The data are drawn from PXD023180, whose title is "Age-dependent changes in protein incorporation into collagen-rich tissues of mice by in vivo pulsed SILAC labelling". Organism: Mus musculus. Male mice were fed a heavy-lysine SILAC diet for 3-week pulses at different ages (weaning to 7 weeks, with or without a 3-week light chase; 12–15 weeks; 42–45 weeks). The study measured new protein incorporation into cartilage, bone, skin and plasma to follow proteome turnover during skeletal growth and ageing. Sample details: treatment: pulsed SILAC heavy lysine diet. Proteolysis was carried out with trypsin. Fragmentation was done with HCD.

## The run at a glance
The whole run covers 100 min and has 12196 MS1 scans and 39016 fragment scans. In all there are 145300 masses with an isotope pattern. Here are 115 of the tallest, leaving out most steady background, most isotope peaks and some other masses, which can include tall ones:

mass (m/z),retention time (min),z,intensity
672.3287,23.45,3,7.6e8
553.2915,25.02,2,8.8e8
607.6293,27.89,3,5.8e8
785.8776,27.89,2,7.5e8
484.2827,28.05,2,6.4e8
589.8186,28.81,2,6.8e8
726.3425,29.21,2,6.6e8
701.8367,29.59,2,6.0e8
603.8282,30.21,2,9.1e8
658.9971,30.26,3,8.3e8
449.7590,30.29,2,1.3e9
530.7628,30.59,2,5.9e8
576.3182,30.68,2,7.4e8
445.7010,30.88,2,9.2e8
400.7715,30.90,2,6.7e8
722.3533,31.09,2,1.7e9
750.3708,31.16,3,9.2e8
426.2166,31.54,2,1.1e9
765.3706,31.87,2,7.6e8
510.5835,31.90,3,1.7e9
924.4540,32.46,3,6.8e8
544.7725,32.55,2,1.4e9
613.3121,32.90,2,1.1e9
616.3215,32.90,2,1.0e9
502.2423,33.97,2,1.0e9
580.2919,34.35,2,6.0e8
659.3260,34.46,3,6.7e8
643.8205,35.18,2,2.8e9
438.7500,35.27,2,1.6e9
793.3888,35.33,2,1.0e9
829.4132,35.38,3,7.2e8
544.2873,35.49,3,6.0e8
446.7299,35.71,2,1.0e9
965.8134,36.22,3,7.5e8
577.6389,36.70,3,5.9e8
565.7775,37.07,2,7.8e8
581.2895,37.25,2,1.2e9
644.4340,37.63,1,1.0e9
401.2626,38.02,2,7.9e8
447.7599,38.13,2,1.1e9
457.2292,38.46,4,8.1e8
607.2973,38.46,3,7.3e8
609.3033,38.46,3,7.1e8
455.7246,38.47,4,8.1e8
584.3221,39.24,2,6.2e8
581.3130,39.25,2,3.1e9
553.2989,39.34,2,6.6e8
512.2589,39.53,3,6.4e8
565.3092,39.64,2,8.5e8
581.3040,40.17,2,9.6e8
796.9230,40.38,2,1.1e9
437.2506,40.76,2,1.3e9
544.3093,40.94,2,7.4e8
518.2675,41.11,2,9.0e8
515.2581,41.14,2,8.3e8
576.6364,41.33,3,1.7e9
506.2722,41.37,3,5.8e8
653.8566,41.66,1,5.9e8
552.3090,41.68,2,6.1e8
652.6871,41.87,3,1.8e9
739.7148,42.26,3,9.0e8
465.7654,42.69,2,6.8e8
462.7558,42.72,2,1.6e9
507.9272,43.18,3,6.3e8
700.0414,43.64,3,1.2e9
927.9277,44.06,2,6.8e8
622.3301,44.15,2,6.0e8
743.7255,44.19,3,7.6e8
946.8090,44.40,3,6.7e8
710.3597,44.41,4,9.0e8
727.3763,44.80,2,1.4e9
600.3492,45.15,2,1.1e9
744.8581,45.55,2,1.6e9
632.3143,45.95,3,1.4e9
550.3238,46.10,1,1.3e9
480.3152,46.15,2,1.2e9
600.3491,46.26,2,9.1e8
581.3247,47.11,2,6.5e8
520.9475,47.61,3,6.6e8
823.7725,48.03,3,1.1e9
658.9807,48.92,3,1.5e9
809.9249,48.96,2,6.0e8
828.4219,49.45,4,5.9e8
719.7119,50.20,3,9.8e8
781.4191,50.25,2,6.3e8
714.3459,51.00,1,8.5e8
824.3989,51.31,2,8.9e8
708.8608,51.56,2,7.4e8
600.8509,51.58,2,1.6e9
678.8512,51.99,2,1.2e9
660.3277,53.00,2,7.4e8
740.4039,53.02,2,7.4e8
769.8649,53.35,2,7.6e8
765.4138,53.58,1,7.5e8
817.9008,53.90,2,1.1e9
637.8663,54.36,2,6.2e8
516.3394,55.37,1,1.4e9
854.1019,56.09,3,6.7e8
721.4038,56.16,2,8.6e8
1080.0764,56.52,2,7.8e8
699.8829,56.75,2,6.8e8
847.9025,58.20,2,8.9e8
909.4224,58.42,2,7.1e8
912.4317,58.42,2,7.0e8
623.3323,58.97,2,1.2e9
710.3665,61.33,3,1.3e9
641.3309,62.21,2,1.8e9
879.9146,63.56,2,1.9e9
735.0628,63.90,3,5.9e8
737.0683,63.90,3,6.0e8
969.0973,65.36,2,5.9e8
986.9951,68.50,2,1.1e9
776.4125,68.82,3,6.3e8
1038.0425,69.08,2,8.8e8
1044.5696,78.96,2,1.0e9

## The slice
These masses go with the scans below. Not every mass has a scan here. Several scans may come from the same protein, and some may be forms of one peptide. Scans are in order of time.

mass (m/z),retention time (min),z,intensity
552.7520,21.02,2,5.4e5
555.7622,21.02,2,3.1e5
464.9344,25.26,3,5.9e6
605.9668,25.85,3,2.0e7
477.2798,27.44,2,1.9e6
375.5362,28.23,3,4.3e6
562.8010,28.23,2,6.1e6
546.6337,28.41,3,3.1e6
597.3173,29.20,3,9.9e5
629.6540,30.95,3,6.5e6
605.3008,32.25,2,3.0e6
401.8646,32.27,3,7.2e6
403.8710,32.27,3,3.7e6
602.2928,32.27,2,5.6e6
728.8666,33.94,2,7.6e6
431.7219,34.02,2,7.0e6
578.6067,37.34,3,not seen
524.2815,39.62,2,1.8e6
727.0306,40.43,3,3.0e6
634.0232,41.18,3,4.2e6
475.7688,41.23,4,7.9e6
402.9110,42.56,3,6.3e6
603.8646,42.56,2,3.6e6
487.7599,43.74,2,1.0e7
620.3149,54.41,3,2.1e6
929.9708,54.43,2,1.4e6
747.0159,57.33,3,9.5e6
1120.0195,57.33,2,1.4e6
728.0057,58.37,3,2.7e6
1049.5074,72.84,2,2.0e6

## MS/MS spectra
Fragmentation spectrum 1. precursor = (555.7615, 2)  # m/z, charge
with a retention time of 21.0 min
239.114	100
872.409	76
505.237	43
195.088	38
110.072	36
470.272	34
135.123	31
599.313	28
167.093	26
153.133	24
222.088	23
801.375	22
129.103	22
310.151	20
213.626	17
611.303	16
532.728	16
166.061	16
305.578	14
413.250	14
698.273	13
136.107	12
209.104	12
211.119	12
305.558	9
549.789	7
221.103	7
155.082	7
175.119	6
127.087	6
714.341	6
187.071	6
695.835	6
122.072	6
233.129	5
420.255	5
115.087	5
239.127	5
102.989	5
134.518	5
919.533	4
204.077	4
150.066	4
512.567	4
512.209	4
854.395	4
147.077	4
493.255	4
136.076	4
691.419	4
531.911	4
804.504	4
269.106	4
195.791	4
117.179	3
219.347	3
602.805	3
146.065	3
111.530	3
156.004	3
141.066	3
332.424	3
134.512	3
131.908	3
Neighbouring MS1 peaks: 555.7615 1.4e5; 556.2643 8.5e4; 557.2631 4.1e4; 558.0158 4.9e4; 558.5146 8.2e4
Putative peptide: THASDEGPYK[+6.0201]
P(correct): 99%
Annotated peaks: 239.114 is b2 | 872.409 is y8 | 505.237 is y9^2+ | 110.072 is Imm-H | 470.272 is y4 | 135.123 is y1-H2O | 599.313 is y5 | 153.133 is y1 | 801.375 is y7 | 310.151 is b3 | 413.250 is y3 | 698.273 is b7 | 136.107 is y1-NH3 | 209.104 is int. HA | 211.119 is a2 | 221.103 is b2-H2O | 155.082 is int. GP | 127.087 is int. GP-CO | 714.341 is y6 | 187.071 is int. EG | 512.209 is b5 | 854.395 is y8-H2O | 136.076 is Imm-Y

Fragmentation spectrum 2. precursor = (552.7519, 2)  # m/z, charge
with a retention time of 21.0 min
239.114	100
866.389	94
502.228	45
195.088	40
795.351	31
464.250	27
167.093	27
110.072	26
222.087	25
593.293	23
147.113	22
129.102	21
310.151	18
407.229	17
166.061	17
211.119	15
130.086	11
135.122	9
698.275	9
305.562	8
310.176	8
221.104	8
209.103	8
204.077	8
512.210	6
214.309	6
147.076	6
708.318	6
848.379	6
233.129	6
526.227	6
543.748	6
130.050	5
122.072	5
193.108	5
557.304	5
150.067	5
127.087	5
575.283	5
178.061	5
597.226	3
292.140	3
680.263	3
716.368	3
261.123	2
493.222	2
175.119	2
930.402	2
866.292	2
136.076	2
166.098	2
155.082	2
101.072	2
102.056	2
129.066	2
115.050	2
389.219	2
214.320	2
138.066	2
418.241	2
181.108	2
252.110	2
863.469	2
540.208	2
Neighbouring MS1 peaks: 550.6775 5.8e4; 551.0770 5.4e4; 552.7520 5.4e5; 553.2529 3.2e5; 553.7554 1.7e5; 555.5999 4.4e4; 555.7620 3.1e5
Relative to scan 1, this peptide measures about 6.02 Da lighter. The peaks in common include scan 1's b2, b3, b5 and b7. Shifted by that mass: that scan's y1 to 147.113, y3 to 407.229, y4 to 464.250, y5 to 593.293, y6 to 708.318.
Putative peptide: THASDEGPYK
P(correct): 99%
Annotated peaks: 239.114 is b2 | 866.389 is y8 | 502.228 is y9^2+ | 795.351 is y7 | 464.250 is y4 | 110.072 is Imm-H | 593.293 is y5 | 147.113 is y1 | 129.102 is y1-H2O | 310.151 is b3 | 407.229 is y3 | 211.119 is a2 | 130.086 is y1-NH3 | 698.275 is b7 | 310.176 is y2 | 221.104 is b2-H2O | 209.103 is int. HA | 512.210 is b5 | 708.318 is y6 | 848.379 is y8-H2O | 233.129 is int. PY-CO | 543.748 is p-H2O^2+ | 127.087 is int. GP-CO | 575.283 is y5-H2O | 292.140 is b3-H2O | 680.263 is b7-H2O | 261.123 is int. PY | 493.222 is y9-H2O^2+ | 136.076 is Imm-Y | 155.082 is int. GP | 102.056 is Imm-E | 389.219 is y3-H2O | 181.108 is int. HA-CO

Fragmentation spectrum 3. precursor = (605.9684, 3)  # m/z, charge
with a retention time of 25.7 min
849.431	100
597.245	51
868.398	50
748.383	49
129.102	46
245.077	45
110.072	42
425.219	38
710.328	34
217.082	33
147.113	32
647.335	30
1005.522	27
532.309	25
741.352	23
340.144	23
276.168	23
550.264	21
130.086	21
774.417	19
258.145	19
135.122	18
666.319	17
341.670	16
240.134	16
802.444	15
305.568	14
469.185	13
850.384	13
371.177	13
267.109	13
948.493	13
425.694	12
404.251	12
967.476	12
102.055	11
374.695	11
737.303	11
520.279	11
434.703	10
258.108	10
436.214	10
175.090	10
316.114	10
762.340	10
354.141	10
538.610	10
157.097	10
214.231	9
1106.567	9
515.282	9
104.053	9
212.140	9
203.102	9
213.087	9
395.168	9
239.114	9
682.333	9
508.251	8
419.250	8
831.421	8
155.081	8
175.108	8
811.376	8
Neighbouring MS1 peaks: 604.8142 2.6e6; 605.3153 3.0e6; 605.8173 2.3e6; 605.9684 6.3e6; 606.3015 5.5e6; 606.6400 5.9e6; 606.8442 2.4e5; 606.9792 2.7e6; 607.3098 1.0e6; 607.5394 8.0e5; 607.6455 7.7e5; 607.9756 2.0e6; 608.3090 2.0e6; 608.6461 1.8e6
Putative peptide: MAHEGALTGVTTDQKEK
P(correct): 99%
Annotated peaks: 849.431 is y7 | 597.245 is b6 | 868.398 is b9 | 748.383 is y6 | 129.102 is y1-H2O | 110.072 is Imm-H | 425.219 is y7^2+ | 710.328 is b7 | 217.082 is int. TD | 147.113 is y1 | 647.335 is y5 | 1005.522 is y9 | 532.309 is y4 | 340.144 is b3 | 130.086 is y1-NH3 | 258.145 is y2-H2O | 469.185 is b4 | 850.384 is b9-H2O | 267.109 is int. HE | 948.493 is y8 | 425.694 is b9-H2O^2+ | 404.251 is y3 | 102.055 is Imm-E | 374.695 is y6^2+ | 434.703 is b9^2+ | 258.108 is int. EGA | 175.090 is a2 | 538.610 is y15^3+ | 157.097 is int. GV | 1106.567 is y10 | 515.282 is y4-NH3 | 104.053 is Imm-M | 203.102 is int. TT | 395.168 is int. AHEG | 239.114 is int. HE-CO | 682.333 is a7 | 831.421 is y7-H2O | 175.108 is int. TT-CO | 811.376 is b8

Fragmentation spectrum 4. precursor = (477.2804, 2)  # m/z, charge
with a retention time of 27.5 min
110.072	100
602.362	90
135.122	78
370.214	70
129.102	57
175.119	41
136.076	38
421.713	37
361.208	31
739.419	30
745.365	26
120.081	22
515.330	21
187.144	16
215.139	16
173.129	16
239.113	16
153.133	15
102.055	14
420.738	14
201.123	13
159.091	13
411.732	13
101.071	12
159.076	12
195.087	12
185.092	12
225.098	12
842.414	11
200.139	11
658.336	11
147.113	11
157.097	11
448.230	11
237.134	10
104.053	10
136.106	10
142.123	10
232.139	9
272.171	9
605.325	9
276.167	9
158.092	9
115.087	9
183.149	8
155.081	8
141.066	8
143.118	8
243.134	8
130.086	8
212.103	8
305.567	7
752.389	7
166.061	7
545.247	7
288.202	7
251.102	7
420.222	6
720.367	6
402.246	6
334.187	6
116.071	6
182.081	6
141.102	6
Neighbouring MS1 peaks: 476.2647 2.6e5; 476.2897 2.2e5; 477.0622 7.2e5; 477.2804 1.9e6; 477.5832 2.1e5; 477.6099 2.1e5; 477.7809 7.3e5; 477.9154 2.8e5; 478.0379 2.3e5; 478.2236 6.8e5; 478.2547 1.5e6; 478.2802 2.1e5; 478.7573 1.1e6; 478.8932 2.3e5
Putative peptide: LTHSLNIR
P(correct): 99%
Annotated peaks: 110.072 is Imm-H | 602.362 is y5 | 370.214 is y6^2+ | 175.119 is y1 | 361.208 is y6-H2O^2+ | 739.419 is y6 | 515.330 is y4 | 187.144 is a2 | 215.139 is b2 | 173.129 is int. SL-CO | 239.113 is int. TH | 420.738 is y7^2+ | 201.123 is int. SL | 411.732 is y7-H2O^2+ | 225.098 is int. HS | 158.092 is y1-NH3 | 288.202 is y2 | 402.246 is y3 | 334.187 is b3-H2O

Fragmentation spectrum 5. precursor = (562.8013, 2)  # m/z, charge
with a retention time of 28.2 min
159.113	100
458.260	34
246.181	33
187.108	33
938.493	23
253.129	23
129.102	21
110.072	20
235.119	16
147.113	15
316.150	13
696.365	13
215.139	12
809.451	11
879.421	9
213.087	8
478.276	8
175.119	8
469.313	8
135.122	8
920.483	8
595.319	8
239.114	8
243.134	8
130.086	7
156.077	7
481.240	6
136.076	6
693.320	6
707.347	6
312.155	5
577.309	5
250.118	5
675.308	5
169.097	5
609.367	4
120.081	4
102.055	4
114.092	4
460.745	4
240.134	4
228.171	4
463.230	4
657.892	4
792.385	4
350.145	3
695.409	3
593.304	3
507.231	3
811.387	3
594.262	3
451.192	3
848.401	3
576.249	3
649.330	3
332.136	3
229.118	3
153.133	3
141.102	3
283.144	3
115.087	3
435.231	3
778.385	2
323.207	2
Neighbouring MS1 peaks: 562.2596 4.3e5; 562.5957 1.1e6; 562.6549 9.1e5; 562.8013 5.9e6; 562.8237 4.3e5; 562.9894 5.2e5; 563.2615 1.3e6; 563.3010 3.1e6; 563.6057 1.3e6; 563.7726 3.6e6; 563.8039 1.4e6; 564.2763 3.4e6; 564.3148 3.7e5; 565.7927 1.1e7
Putative peptide: SVELTHPDVK
P(correct): 99%
Annotated peaks: 159.113 is a2 | 458.260 is y4 | 246.181 is y2 | 187.108 is b2 | 938.493 is y8 | 129.102 is y1-H2O | 110.072 is Imm-H | 235.119 is int. HP | 147.113 is y1 | 316.150 is b3 | 696.365 is y6 | 215.139 is int. LT | 809.451 is y7 | 879.421 is b8 | 213.087 is int. PD | 920.483 is y8-H2O | 595.319 is y5 | 239.114 is int. TH | 243.134 is int. EL | 130.086 is y1-NH3 | 481.240 is int. ELTH | 312.155 is int. PDV | 577.309 is y5-H2O | 169.097 is b2-H2O | 102.055 is Imm-E | 460.745 is y8-H2O^2+ | 228.171 is y2-H2O | 350.145 is int. HPD | 451.192 is int. THPD | 649.330 is b6-H2O | 229.118 is int. VE

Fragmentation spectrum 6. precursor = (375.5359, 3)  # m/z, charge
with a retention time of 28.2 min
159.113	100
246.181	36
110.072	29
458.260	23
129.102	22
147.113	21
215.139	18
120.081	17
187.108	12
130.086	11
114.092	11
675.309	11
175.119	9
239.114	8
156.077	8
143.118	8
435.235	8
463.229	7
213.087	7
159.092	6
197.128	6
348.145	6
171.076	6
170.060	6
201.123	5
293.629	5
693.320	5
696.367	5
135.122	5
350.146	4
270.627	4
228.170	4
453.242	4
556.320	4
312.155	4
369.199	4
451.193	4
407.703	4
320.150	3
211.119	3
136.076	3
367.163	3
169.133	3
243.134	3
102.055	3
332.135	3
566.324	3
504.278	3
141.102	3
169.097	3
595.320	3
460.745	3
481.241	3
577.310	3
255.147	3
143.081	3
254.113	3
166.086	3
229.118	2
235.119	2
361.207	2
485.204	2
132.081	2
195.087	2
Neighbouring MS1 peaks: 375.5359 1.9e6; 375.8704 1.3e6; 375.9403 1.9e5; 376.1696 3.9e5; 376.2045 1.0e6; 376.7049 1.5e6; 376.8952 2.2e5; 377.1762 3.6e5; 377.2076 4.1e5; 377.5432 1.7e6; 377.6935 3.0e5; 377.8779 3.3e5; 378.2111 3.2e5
Same neutral mass as scan 5, at another charge and at about the same time. Recurring here: that scan's b2, y1, y2, y4, y5 and y6.
Putative peptide: SVELTHPDVK
P(correct): 99%
Annotated peaks: 159.113 is a2 | 246.181 is y2 | 110.072 is Imm-H | 458.260 is y4 | 129.102 is y1-H2O | 147.113 is y1 | 215.139 is int. LT | 187.108 is b2 | 130.086 is y1-NH3 | 239.114 is int. TH | 213.087 is int. PD | 197.128 is int. LT-H2O | 201.123 is int. VE-CO | 696.367 is y6 | 350.146 is int. HPD | 228.170 is y2-H2O | 312.155 is int. PDV | 451.193 is int. THPD | 211.119 is int. TH-CO | 243.134 is int. EL | 102.055 is Imm-E | 169.097 is b2-H2O | 595.320 is y5 | 460.745 is y8-H2O^2+ | 481.241 is int. ELTH | 577.310 is y5-H2O | 229.118 is int. VE | 235.119 is int. HP | 361.207 is y3

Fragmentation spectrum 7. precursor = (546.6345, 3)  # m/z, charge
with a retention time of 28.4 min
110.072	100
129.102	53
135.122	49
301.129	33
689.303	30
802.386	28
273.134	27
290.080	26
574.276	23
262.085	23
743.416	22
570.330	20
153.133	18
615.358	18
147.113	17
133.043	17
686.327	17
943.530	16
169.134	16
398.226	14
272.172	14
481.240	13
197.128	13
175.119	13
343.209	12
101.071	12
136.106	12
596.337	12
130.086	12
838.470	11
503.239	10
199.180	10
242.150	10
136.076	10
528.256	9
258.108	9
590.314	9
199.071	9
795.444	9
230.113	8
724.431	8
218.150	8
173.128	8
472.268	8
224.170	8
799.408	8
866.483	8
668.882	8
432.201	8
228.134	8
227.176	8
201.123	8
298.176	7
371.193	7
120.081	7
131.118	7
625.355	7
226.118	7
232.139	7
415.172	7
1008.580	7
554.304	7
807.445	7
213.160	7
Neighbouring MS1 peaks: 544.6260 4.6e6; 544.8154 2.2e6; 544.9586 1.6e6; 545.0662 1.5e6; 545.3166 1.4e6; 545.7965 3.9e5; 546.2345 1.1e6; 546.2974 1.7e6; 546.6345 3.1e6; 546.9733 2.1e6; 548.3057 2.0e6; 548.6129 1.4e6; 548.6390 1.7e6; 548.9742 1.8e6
Putative peptide: QELQPVTVQSGKPAR
P(correct): 99%
Annotated peaks: 743.416 is y7 | 570.330 is y11^2+ | 615.358 is y6 | 943.530 is y9 | 481.240 is b4-H2O | 175.119 is y1 | 343.209 is y3 | 101.071 is a1 | 258.108 is b2 | 230.113 is a2 | 472.268 is y9^2+ | 371.193 is b3 | 625.355 is y12-H2O^2+

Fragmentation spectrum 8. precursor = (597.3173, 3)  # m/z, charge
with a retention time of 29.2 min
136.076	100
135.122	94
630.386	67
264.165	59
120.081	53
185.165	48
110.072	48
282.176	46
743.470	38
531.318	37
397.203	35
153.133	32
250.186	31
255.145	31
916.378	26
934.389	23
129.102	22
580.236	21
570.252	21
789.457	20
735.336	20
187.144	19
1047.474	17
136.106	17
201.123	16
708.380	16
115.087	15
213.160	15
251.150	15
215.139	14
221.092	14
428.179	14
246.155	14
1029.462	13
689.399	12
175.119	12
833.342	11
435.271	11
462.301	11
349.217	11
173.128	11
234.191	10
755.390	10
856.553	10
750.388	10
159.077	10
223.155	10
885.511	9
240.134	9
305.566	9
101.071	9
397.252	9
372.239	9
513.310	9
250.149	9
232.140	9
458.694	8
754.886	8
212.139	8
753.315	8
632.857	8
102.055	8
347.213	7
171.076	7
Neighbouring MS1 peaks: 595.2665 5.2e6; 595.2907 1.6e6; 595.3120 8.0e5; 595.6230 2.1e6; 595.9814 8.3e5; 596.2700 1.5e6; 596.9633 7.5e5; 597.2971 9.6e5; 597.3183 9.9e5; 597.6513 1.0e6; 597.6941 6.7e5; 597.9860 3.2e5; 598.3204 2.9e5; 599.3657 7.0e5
Putative peptide: YGTDHTSATLIVK[+6.0201]DEK[+6.0201]
P(correct): 99%
Annotated peaks: 136.076 is Imm-Y | 135.122 is y1-H2O | 630.386 is y5 | 264.165 is y2-H2O | 185.165 is int. IV-CO | 110.072 is Imm-H | 282.176 is y2 | 743.470 is y6 | 531.318 is y4 | 397.203 is y3 | 153.133 is y1 | 916.378 is b9-H2O | 934.389 is b9 | 187.144 is int. TL-CO | 1047.474 is b10 | 136.106 is y1-NH3 | 213.160 is int. IV | 215.139 is int. TL | 221.092 is b2 | 1029.462 is b10-H2O | 833.342 is b8 | 462.301 is int. IVK[+6.0201]D | 349.217 is int. VK[+6.0201]D | 234.191 is int. VK[+6.0201] | 755.390 is b14^2+ isotope | 856.553 is y7 | 159.077 is int. GT | 372.239 is y6^2+ | 513.310 is y4-H2O | 250.149 is int. K[+6.0201]D | 458.694 is b9-H2O^2+ | 754.886 is b14^2+ | 102.055 is Imm-E

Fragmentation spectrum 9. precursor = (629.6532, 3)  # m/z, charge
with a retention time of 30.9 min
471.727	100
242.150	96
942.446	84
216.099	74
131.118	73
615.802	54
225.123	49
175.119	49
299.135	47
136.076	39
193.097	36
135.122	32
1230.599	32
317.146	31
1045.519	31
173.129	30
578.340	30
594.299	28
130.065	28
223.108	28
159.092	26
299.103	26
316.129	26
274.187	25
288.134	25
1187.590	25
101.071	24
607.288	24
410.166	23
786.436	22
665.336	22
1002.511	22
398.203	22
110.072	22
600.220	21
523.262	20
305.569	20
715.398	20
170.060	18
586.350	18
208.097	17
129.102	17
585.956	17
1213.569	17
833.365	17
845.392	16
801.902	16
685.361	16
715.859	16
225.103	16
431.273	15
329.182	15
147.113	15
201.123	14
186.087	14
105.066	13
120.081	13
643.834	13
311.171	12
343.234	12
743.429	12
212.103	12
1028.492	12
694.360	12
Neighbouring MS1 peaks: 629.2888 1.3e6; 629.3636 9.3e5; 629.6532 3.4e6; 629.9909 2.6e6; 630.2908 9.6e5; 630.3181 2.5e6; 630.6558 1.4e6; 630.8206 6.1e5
Putative peptide: IQSQTVGQGSDAHFR[+0.9840]VR
P(correct): 90%
Annotated peaks: 242.150 is b2 | 615.802 is y11^2+ | 225.123 is b2-NH3 | 175.119 is y1 | 299.135 is int. SQT-H2O | 1230.599 is y11 | 317.146 is int. SQT | 1045.519 is y9 | 578.340 is y4 | 274.187 is y2 | 101.071 is Imm-Q | 607.288 is y11-NH3^2+ | 786.436 is y6 | 665.336 is y12^2+ | 110.072 is Imm-H | 523.262 is y9^2+ | 715.398 is y5 | 1213.569 is y11-NH3 | 715.859 is y13^2+ | 431.273 is y3 | 329.182 is b3 | 120.081 is Imm-F | 311.171 is b3-H2O | 1028.492 is y9-NH3

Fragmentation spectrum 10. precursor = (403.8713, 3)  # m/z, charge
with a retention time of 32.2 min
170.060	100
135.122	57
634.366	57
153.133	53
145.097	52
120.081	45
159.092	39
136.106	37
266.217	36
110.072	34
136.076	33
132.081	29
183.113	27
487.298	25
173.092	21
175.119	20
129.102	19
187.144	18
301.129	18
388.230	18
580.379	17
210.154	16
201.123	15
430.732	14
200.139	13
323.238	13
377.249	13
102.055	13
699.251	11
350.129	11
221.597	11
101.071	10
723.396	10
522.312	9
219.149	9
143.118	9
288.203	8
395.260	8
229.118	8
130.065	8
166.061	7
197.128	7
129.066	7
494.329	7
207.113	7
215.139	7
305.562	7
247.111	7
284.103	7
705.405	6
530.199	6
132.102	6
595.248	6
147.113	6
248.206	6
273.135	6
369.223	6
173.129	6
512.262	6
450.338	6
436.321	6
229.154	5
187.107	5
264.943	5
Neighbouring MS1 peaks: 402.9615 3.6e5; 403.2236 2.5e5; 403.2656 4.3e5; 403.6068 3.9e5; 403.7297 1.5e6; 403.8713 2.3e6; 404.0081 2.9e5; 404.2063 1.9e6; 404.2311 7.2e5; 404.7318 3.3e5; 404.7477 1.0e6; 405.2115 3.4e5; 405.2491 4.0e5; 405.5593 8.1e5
Putative peptide: WYHNDVELK[+6.0201]
P(correct): 99%
Annotated peaks: 135.122 is y1-H2O | 153.133 is y1 | 159.092 is Imm-W | 136.106 is y1-NH3 | 266.217 is y2 | 110.072 is Imm-H | 136.076 is Imm-Y | 301.129 is b4^2+ | 430.732 is y7^2+ | 377.249 is y3-H2O | 102.055 is Imm-E | 699.251 is b5-NH3 | 350.129 is b5-NH3^2+ | 723.396 is y6 | 395.260 is y3 | 494.329 is y4 | 530.199 is int. YHND | 248.206 is y2-H2O | 512.262 is y8^2+

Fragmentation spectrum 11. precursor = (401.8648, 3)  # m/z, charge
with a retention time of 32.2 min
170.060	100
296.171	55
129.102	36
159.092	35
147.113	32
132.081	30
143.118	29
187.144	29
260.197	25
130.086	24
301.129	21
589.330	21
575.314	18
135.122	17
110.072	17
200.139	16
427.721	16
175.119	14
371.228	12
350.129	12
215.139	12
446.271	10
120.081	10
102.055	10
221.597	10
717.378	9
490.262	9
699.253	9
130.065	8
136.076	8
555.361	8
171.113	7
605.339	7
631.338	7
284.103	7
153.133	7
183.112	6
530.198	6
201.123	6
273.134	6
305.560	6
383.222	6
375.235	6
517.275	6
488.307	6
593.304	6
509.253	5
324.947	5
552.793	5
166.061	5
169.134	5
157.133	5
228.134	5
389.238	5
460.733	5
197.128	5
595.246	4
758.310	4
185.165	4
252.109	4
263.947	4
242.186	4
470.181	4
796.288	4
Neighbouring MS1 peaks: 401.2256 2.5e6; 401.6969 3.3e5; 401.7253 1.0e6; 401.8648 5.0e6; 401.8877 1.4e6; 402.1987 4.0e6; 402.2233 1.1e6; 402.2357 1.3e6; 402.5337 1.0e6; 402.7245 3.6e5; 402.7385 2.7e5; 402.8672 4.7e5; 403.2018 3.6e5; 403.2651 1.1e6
Compared with scan 10, the neutral mass is about 6.02 Da lighter. The peaks in common include scan 10's b4^2+. Moved by the same mass: scan 10's y1 to 147.113, y2 to 260.197, y3 to 389.238, y4 to 488.307, y6 to 717.378.
Putative peptide: WYHNDVELK
P(correct): 99%
Annotated peaks: 129.102 is y1-H2O | 159.092 is Imm-W | 147.113 is y1 | 260.197 is y2 | 130.086 is y1-NH3 | 301.129 is b4^2+ | 110.072 is Imm-H | 427.721 is y7^2+ | 371.228 is y3-H2O | 350.129 is b5-NH3^2+ | 102.055 is Imm-E | 717.378 is y6 | 699.253 is b5-NH3 | 136.076 is Imm-Y | 530.198 is int. YHND | 488.307 is y4 | 509.253 is y8^2+ | 389.238 is y3 | 242.186 is y2-H2O

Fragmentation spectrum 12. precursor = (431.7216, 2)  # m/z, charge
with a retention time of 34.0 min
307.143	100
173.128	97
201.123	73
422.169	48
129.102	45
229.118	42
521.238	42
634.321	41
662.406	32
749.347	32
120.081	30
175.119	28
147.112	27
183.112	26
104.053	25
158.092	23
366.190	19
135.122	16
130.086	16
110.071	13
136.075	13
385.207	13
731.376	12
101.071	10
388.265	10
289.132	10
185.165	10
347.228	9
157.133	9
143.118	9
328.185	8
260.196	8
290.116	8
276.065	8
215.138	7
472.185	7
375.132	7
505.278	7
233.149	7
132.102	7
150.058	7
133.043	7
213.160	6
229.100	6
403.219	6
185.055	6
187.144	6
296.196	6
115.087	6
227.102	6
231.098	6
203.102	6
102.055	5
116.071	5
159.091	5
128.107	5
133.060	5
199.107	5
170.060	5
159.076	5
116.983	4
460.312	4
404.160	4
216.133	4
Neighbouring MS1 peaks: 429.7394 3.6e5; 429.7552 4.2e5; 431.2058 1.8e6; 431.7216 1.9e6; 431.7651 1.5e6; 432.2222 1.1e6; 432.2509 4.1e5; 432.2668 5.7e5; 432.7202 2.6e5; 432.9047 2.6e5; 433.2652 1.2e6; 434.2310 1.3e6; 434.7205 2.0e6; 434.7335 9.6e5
Putative peptide: LDIVDC[+57.0215]K
P(correct): 99%
Annotated peaks: 307.143 is y2 | 201.123 is a2 | 422.169 is y3 | 129.102 is y1-H2O | 229.118 is b2 | 521.238 is y4 | 634.321 is y5 | 749.347 is y6 | 147.112 is y1 | 130.086 is y1-NH3 | 289.132 is y2-H2O | 328.185 is int. DIV | 290.116 is y2-NH3 | 375.132 is int. VDC[+57.0215] | 133.043 is Imm-C(cam) | 404.160 is y3-H2O

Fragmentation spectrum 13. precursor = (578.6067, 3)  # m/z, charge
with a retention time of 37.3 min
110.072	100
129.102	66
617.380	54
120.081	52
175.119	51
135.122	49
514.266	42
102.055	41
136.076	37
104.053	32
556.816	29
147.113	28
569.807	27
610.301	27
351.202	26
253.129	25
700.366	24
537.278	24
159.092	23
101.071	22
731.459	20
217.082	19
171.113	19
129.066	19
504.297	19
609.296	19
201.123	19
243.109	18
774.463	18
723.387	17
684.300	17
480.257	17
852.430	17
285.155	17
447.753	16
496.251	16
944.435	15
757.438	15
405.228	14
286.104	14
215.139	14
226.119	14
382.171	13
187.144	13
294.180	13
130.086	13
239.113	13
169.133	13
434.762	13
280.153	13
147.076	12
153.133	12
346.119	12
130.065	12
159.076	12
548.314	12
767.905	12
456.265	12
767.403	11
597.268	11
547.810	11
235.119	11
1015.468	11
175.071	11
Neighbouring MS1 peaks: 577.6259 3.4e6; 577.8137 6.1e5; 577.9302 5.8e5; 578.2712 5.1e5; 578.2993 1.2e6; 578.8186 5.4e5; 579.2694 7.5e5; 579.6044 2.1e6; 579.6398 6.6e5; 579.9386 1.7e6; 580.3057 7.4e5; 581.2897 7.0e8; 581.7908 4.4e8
Putative peptide: IKNC[+57.0215]AMADESVYGFK picked at isotope +1
P(correct): 99%
Annotated peaks: 129.102 is y1-H2O | 120.081 is Imm-F | 514.266 is y4 | 102.055 is Imm-E | 136.076 is Imm-Y | 104.053 is Imm-M | 147.113 is y1 | 351.202 is y3 | 700.366 is y6 | 496.251 is y4-H2O | 944.435 is y8 | 294.180 is y2 | 130.086 is y1-NH3 | 346.119 is int. NC[+57.0215]A | 1015.468 is y9

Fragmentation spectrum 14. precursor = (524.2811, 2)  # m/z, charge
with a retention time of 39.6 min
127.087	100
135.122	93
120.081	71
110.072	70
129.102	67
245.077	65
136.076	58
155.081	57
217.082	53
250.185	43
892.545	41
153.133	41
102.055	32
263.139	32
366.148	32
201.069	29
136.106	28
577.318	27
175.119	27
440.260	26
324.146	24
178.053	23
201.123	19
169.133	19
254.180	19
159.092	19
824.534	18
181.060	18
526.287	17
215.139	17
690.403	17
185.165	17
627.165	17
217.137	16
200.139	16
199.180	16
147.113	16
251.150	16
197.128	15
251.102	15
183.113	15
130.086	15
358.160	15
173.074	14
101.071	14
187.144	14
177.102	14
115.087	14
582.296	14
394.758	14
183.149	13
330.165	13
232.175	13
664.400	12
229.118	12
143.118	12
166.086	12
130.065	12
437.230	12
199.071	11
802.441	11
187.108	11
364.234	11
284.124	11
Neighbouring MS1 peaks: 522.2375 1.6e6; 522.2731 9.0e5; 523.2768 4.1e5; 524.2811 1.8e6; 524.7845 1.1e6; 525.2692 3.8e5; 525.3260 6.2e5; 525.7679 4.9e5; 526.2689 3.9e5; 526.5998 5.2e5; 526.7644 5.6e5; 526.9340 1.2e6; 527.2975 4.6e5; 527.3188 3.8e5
Putative peptide: DELLHWTK[+6.0201]
P(correct): 99%
Annotated peaks: 135.122 is y1-H2O | 110.072 is Imm-H | 245.077 is b2 | 217.082 is a2 | 153.133 is y1 | 102.055 is Imm-E | 136.106 is y1-NH3 | 577.318 is y4 | 440.260 is y3 | 254.180 is y2 | 159.092 is Imm-W | 690.403 is y5 | 358.160 is b3 | 330.165 is a3 | 437.230 is int. LHW | 364.234 is int. LLH

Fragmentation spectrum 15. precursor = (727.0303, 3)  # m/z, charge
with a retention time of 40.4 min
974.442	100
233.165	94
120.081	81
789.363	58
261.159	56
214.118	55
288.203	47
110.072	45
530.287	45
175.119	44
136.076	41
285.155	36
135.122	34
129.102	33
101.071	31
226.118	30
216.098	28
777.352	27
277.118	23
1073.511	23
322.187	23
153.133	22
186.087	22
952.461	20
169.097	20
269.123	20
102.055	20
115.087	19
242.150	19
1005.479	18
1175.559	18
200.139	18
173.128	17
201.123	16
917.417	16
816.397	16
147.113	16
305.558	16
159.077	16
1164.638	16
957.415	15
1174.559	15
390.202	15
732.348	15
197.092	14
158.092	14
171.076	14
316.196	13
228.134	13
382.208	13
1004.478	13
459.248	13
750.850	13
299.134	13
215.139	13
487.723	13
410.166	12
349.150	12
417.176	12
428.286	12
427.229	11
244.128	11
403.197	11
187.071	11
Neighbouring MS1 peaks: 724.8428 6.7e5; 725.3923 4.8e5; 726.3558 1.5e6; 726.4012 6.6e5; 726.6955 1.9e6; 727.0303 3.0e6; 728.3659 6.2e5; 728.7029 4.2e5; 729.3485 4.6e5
Putative peptide: IFERIQSQ[+0.9840]TVGQGSDAHFR picked at isotope +2
P(correct): 45%
Alternatives: IFERIQ[+0.9840]SQTVGQGSDAHFR picked at isotope +2, probability 40%; another sequence or form, probability 15%
Annotated peaks, taking the likeliest candidate: 974.442 is y9 | 233.165 is a2 | 120.081 is Imm-F | 789.363 is y7 | 261.159 is b2 | 110.072 is Imm-H | 530.287 is y4 | 175.119 is y1 | 285.155 is int. VGQ | 101.071 is Imm-Q | 216.098 is int. QS | 277.118 is int. FE | 1073.511 is y10 | 322.187 is y2 | 186.087 is int. GQ | 102.055 is Imm-E | 242.150 is int. IQ | 1175.559 is y11 isotope | 173.128 is int. TV-CO | 201.123 is int. TV | 917.417 is y8 | 816.397 is y15^2+ | 159.077 is int. DA-CO | 957.415 is y9-NH3 | 1174.559 is y11 | 390.202 is b3 | 732.348 is y6 | 158.092 is y1-NH3 | 459.248 is y3 | 750.850 is y14-H2O^2+ | 487.723 is y9^2+ | 187.071 is int. DA

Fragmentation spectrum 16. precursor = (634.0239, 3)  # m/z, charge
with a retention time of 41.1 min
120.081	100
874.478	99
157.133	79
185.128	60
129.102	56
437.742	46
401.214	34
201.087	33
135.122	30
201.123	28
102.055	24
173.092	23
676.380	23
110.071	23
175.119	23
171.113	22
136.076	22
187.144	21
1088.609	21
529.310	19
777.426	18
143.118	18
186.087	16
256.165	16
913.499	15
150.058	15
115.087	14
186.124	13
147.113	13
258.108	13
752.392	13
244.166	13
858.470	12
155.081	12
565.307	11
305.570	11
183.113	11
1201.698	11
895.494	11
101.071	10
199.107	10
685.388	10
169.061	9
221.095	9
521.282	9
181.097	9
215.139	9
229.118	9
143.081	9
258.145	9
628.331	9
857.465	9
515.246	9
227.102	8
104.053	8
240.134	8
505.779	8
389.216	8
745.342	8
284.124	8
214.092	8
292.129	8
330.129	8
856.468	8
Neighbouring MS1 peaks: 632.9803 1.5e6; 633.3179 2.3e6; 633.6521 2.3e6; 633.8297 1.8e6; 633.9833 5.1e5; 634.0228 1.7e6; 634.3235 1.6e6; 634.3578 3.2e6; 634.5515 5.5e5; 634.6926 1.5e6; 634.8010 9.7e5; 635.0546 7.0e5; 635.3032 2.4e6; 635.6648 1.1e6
Putative peptide: ALAEEGKITIPTFKPER
P(correct): 99%
Annotated peaks: 120.081 is Imm-F | 874.478 is y7 | 157.133 is a2 | 185.128 is b2 | 437.742 is y7^2+ | 401.214 is y3 | 201.087 is int. AE | 102.055 is Imm-E | 173.092 is int. AE-CO | 676.380 is y5 | 175.119 is y1 | 171.113 is int. PT-CO | 187.144 is int. IT-CO | 1088.609 is y9 | 529.310 is y4 | 777.426 is y6 | 256.165 is b3 | 913.499 is b9 | 186.124 is int. GK | 858.470 is y15^2+ | 1201.698 is y10 | 895.494 is b9-H2O | 199.107 is int. PT | 181.097 is int. PT-H2O | 215.139 is int. IT | 227.102 is int. PE | 389.216 is y6^2+ | 330.129 is int. AEE | 856.468 is y7-H2O

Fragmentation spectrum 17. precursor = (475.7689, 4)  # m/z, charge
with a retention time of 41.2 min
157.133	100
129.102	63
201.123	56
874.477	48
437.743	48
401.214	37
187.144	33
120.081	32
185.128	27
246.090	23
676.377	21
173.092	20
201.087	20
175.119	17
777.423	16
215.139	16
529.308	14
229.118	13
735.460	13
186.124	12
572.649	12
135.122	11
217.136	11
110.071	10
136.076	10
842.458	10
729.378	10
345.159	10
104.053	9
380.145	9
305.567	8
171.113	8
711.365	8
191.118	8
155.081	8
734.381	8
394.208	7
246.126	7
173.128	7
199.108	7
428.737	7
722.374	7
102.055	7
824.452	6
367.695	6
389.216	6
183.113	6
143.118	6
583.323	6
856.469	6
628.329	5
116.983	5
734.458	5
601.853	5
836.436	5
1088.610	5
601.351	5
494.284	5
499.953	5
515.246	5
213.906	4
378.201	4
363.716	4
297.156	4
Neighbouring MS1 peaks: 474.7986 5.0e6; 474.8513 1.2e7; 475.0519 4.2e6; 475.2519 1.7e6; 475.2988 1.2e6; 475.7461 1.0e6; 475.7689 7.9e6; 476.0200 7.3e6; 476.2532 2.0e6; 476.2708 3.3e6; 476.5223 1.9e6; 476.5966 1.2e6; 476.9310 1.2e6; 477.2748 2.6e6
Same neutral mass as scan 16, at another charge and at about the same time. The peaks in common include that scan's y3, y4, y5, y6, y6^2+, y7, y7^2+ and y9.
Putative peptide: ALAEEGKITIPTFKPER
P(correct): 99%
Annotated peaks: 157.133 is a2 | 874.477 is y7 | 437.743 is y7^2+ | 401.214 is y3 | 187.144 is int. IT-CO | 120.081 is Imm-F | 185.128 is b2 | 676.377 is y5 | 173.092 is int. AE-CO | 201.087 is int. AE | 175.119 is y1 | 777.423 is y6 | 215.139 is int. IT | 529.308 is y4 | 186.124 is int. GK | 572.649 is y15^3+ | 171.113 is int. PT-CO | 199.108 is int. PT | 428.737 is y7-H2O^2+ | 102.055 is Imm-E | 389.216 is y6^2+ | 856.469 is y7-H2O | 601.853 is y10^2+ isotope | 1088.610 is y9 | 601.351 is y10^2+ | 494.284 is y8^2+

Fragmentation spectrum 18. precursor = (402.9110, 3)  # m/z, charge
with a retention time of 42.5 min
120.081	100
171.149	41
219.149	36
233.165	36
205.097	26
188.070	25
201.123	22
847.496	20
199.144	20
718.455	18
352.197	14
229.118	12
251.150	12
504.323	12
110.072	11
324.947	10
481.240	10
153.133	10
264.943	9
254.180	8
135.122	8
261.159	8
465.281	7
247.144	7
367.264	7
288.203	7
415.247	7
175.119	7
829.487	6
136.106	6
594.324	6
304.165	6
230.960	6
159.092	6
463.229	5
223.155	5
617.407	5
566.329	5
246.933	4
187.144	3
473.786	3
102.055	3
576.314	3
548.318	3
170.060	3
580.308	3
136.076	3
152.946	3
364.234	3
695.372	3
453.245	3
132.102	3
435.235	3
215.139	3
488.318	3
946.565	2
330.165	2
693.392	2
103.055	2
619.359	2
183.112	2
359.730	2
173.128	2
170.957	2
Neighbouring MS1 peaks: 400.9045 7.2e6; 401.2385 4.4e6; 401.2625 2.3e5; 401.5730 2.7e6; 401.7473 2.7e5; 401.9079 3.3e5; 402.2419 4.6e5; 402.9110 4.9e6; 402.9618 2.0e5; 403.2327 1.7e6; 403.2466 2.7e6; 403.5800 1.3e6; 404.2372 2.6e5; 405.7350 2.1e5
Putative peptide: LFVETLHITK[+6.0201]
P(correct): 99%
Annotated peaks: 120.081 is Imm-F | 219.149 is int. FV-CO | 233.165 is a2 | 201.123 is int. VE-CO | 847.496 is y7 | 718.455 is y6 | 352.197 is int. TLH | 229.118 is int. VE | 251.150 is int. LH | 504.323 is y4 | 110.072 is Imm-H | 481.240 is int. ETLH | 153.133 is y1 | 254.180 is y2 | 135.122 is y1-H2O | 261.159 is b2 | 465.281 is int. TLHI | 247.144 is int. FV | 367.264 is y3 | 415.247 is y7-H2O^2+ | 829.487 is y7-H2O | 136.106 is y1-NH3 | 223.155 is int. LH-CO | 617.407 is y5 | 187.144 is int. TL-CO | 473.786 is y8^2+ | 102.055 is Imm-E | 364.234 is int. LHI | 215.139 is int. TL | 946.565 is y8 | 330.165 is int. VET | 359.730 is y6^2+

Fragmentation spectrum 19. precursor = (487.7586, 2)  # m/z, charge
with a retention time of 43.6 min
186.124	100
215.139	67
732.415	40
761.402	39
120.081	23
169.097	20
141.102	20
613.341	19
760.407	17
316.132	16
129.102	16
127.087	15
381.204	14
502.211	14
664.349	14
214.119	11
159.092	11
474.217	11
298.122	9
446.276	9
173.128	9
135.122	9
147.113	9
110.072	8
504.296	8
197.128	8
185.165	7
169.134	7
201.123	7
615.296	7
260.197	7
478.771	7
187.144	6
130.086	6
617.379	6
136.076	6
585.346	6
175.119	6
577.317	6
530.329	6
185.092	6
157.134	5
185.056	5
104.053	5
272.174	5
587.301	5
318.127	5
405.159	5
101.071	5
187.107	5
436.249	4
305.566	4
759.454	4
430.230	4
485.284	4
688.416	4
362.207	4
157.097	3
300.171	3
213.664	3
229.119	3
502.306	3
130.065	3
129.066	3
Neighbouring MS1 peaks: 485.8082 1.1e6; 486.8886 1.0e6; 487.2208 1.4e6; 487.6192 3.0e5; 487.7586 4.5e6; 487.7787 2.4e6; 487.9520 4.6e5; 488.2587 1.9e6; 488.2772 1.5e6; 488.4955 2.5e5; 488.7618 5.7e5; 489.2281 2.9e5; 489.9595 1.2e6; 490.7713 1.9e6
Putative peptide: NVPSMWLK
P(correct): 99%
Annotated peaks: 186.124 is a2 | 761.402 is y6 | 316.132 is int. PSM | 129.102 is y1-H2O | 381.204 is y6^2+ | 502.211 is int. PSMW | 664.349 is y5 | 214.119 is b2 | 159.092 is Imm-W | 298.122 is int. PSM-H2O | 446.276 is y3 | 147.113 is y1 | 615.296 is int. PSMWL | 260.197 is y2 | 130.086 is y1-NH3 | 577.317 is y4 | 104.053 is Imm-M | 405.159 is int. SMW

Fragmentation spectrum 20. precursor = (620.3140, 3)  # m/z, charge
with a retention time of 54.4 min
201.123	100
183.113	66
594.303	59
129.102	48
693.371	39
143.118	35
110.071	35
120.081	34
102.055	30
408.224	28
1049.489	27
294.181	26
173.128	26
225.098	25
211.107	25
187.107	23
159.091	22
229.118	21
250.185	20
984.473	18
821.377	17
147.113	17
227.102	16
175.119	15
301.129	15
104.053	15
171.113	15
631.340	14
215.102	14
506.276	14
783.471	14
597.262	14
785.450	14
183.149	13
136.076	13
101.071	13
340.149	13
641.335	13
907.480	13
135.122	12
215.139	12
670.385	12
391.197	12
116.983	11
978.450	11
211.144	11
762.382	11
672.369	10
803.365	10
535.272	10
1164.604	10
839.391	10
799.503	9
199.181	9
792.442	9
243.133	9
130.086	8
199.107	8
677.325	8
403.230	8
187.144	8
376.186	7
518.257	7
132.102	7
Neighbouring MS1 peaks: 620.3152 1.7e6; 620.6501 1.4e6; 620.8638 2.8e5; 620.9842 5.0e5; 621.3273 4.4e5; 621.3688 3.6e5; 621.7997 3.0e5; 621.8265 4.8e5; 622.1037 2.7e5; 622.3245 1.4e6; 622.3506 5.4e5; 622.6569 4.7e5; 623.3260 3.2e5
Putative peptide: EVELSHSGIDVVWNFK
P(correct): 99%
Annotated peaks: 201.123 is a2 | 594.303 is y4 | 129.102 is y1-H2O | 693.371 is y5 | 143.118 is int. GI-CO | 110.071 is Imm-H | 120.081 is Imm-F | 102.055 is a1 | 408.224 is y3 | 1049.489 is b10-H2O | 294.181 is y2 | 225.098 is int. SH | 211.107 is b2-H2O | 187.107 is int. DV-CO | 159.091 is Imm-W | 229.118 is b2 | 821.377 is b8-H2O | 147.113 is y1 | 301.129 is int. WN | 171.113 is int. GI | 215.102 is int. DV | 340.149 is b3-H2O | 215.139 is int. EL-CO | 391.197 is y3-NH3 | 1164.604 is y10 | 839.391 is b8 | 792.442 is y6 | 243.133 is int. EL | 130.086 is y1-NH3 | 677.325 is b6-H2O

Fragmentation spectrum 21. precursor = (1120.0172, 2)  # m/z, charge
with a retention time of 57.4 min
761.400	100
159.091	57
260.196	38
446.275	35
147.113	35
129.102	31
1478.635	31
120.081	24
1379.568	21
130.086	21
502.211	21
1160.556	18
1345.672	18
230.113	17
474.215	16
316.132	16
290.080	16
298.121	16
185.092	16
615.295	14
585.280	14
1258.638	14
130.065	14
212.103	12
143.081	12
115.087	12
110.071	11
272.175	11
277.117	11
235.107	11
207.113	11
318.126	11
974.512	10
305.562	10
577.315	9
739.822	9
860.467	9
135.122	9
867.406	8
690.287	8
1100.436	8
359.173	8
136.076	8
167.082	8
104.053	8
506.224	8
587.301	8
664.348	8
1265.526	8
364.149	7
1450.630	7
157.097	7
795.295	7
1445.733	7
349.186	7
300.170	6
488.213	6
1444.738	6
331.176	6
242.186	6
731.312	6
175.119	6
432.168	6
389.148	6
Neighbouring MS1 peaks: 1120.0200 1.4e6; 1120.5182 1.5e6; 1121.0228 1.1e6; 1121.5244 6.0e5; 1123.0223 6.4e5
Compared with scan 19, the neutral mass is about 1264.52 Da heavier. The peaks in common include scan 19's y1, y2, y3, y4, y5 and y6. Moved by the same mass: that scan's b2 to 1478.635 (b13 here).
Putative peptide: AASFEC[+57.0215]EVSHFNVPSMWLK
P(correct): 99%
Annotated peaks: 761.400 is y6 | 159.091 is Imm-W | 260.196 is y2 | 446.275 is y3 | 147.113 is y1 | 129.102 is y1-H2O | 1478.635 is b13 | 120.081 is Imm-F | 1379.568 is b12 | 130.086 is y1-NH3 | 502.211 is int. PSMW | 1345.672 is y11 | 230.113 is b3 | 316.132 is int. PSM | 290.080 is int. EC[+57.0215] | 298.121 is int. PSM-H2O | 185.092 is int. PS | 615.295 is int. PSMWL | 1258.638 is y10 | 212.103 is b3-H2O | 143.081 is b2 | 115.087 is a2 | 110.071 is Imm-H | 272.175 is int. WL-CO | 277.117 is int. FE | 235.107 is int. SF | 207.113 is int. SF-CO | 318.126 is int. MW | 974.512 is y8 | 577.315 is y4 | 739.822 is b13^2+ | 860.467 is y7 | 867.406 is y14^2+ | 690.287 is b12^2+ | 1100.436 is b10-H2O | 359.173 is b4-H2O | 167.082 is int. PS-H2O | 104.053 is Imm-M | 506.224 is b5 | 664.348 is y5 | 1265.526 is b11 | 364.149 is int. SFE | 1450.630 is a13 | 157.097 is int. PS-CO | 795.295 is b7 | 1445.733 is y12 isotope | 300.170 is int. WL | 488.213 is b5-H2O | 1444.738 is y12 | 242.186 is y2-H2O | 731.312 is b13-NH3^2+ | 389.148 is int. C[+57.0215]EV

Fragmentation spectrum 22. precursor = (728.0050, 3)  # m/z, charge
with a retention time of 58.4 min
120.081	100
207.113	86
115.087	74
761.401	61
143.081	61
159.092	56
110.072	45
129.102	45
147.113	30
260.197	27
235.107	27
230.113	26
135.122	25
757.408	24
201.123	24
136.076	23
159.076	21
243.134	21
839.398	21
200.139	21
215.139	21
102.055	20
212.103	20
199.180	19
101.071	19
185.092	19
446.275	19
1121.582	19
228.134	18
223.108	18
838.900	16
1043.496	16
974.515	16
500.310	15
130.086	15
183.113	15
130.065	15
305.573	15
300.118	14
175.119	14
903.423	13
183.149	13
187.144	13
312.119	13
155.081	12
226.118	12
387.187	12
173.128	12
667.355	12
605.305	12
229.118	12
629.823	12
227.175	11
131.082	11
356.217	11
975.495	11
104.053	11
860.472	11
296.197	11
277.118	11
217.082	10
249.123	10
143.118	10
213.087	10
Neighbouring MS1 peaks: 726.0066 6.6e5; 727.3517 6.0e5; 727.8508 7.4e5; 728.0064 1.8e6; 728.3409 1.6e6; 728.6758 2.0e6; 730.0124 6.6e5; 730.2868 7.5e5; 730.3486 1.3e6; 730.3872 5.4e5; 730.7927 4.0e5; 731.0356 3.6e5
Against scan 21, the neutral mass is about 57.03 Da lighter. Shared peaks include scan 21's b2, b3, y1, y2, y3, y6, y7 and y8. Shifted by that mass, divided by the ion's charge: that scan's y14^2+ to 838.900.
Putative peptide: AASFECEVSHFNVPSMWLK
P(correct): 99%
Annotated peaks: 120.081 is Imm-F | 207.113 is int. SF-CO | 115.087 is a2 | 761.401 is y6 | 143.081 is b2 | 159.092 is Imm-W | 110.072 is Imm-H | 129.102 is y1-H2O | 147.113 is y1 | 260.197 is y2 | 235.107 is int. SF | 230.113 is b3 | 201.123 is int. EV-CO | 159.076 is int. AS | 839.398 is y14^2+ isotope | 102.055 is Imm-E | 212.103 is b3-H2O | 185.092 is int. PS | 446.275 is y3 | 1121.582 is y9 | 838.900 is y14^2+ | 974.515 is y8 | 130.086 is y1-NH3 | 903.423 is y15^2+ | 229.118 is int. EV | 629.823 is y10^2+ | 131.082 is int. AS-CO | 104.053 is Imm-M | 860.472 is y7 | 277.118 is int. FE | 249.123 is int. FE-CO

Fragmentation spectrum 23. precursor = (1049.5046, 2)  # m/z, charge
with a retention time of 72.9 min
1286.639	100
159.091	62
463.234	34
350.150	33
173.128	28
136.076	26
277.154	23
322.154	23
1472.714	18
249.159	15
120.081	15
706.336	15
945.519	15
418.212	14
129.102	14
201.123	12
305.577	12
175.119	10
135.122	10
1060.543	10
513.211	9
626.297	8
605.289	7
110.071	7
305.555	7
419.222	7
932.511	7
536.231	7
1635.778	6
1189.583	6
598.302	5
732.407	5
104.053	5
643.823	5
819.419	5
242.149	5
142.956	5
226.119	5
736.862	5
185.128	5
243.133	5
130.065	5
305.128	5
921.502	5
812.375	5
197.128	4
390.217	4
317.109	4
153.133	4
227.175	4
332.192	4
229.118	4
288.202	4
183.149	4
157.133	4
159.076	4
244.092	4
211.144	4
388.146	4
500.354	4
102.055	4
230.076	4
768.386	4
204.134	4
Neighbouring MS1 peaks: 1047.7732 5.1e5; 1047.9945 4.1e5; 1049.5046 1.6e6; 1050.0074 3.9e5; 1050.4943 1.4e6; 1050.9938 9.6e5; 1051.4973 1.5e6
Putative peptide: IYWYWPEDNVCELVIR
P(correct): 99%
Annotated peaks: 1286.639 is y11 | 159.091 is Imm-W | 463.234 is b3 | 350.150 is int. YW | 136.076 is Imm-Y | 277.154 is b2 | 322.154 is int. YW-CO | 1472.714 is y12 | 249.159 is a2 | 945.519 is y8 | 175.119 is y1 | 1060.543 is y9 | 513.211 is int. YWY | 626.297 is b4 | 536.231 is int. WYW | 1635.778 is y13 | 1189.583 is y10 | 598.302 is a4 | 732.407 is y6 | 643.823 is y11^2+ | 736.862 is y12^2+ | 243.133 is int. EL | 812.375 is b5 | 288.202 is y2 | 500.354 is y4 | 102.055 is Imm-E | 230.076 is int. DN

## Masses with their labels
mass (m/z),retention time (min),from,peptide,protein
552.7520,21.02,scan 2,THASDEGPYK,Ttn
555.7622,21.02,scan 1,THASDEGPYK[+6.0201],Ttn
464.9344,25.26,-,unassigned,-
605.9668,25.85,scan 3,MAHEGALTGVTTDQKEK,Ttn
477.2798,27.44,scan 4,LTHSLNIR,Ttn
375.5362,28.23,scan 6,SVELTHPDVK,Ttn
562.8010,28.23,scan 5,SVELTHPDVK,Ttn
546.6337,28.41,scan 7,QELQPVTVQSGKPAR,Ttn
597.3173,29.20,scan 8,YGTDHTSATLIVK[+6.0201]DEK[+6.0201],Ttn
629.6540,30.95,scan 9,IQSQTVGQGSDAHFR[+0.9840]VR,Ttn
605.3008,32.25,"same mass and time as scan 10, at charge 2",WYHNDVELK[+6.0201],Ttn
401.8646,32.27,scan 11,WYHNDVELK,Ttn
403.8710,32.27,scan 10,WYHNDVELK[+6.0201],Ttn
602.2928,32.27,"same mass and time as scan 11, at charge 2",WYHNDVELK,Ttn
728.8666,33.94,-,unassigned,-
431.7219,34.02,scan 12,LDIVDC[+57.0215]K,Ttn
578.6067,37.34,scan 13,IKNC[+57.0215]AMADESVYGFK picked at isotope +1,Ttn
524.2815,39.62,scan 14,DELLHWTK[+6.0201],Ttn
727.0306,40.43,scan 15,IFERIQSQ[+0.9840]TVGQGSDAHFR picked at isotope +2 (uncertain),Ttn
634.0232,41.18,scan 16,ALAEEGKITIPTFKPER,Ttn
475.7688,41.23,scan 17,ALAEEGKITIPTFKPER,Ttn
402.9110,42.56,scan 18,LFVETLHITK[+6.0201],Ttn
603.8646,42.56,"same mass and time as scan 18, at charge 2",LFVETLHITK[+6.0201],Ttn
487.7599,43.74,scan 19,NVPSMWLK,Ttn
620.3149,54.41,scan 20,EVELSHSGIDVVWNFK,Ttn
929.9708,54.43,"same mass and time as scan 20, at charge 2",EVELSHSGIDVVWNFK,Ttn
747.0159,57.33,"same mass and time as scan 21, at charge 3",AASFEC[+57.0215]EVSHFNVPSMWLK,Ttn
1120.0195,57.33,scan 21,AASFEC[+57.0215]EVSHFNVPSMWLK,Ttn
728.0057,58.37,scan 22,AASFECEVSHFNVPSMWLK,Ttn
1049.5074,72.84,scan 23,IYWYWPEDNVCELVIR,Ttn

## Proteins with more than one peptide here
- Scans 1, 2, 3, 4, 5, 6, 7, 8, 9, 10, 11, 12, 13, 14, 15, 16, 17, 18, 19, 20, 21, 22 and 23: 18 peptides of Titin (Ttn, A2ASS6). These scans cover residues 1789-1804, 1828-1844, 1903-1909, 2042-2049, 2058-2074, 2086-2106, 2130-2145, 2305-2313, 2513-2522, 2559-2574, 2733-2742, 2772-2786, 2883-2892, 2904-2922, 3027-3034 and 3249-3263 of its 35213 residues.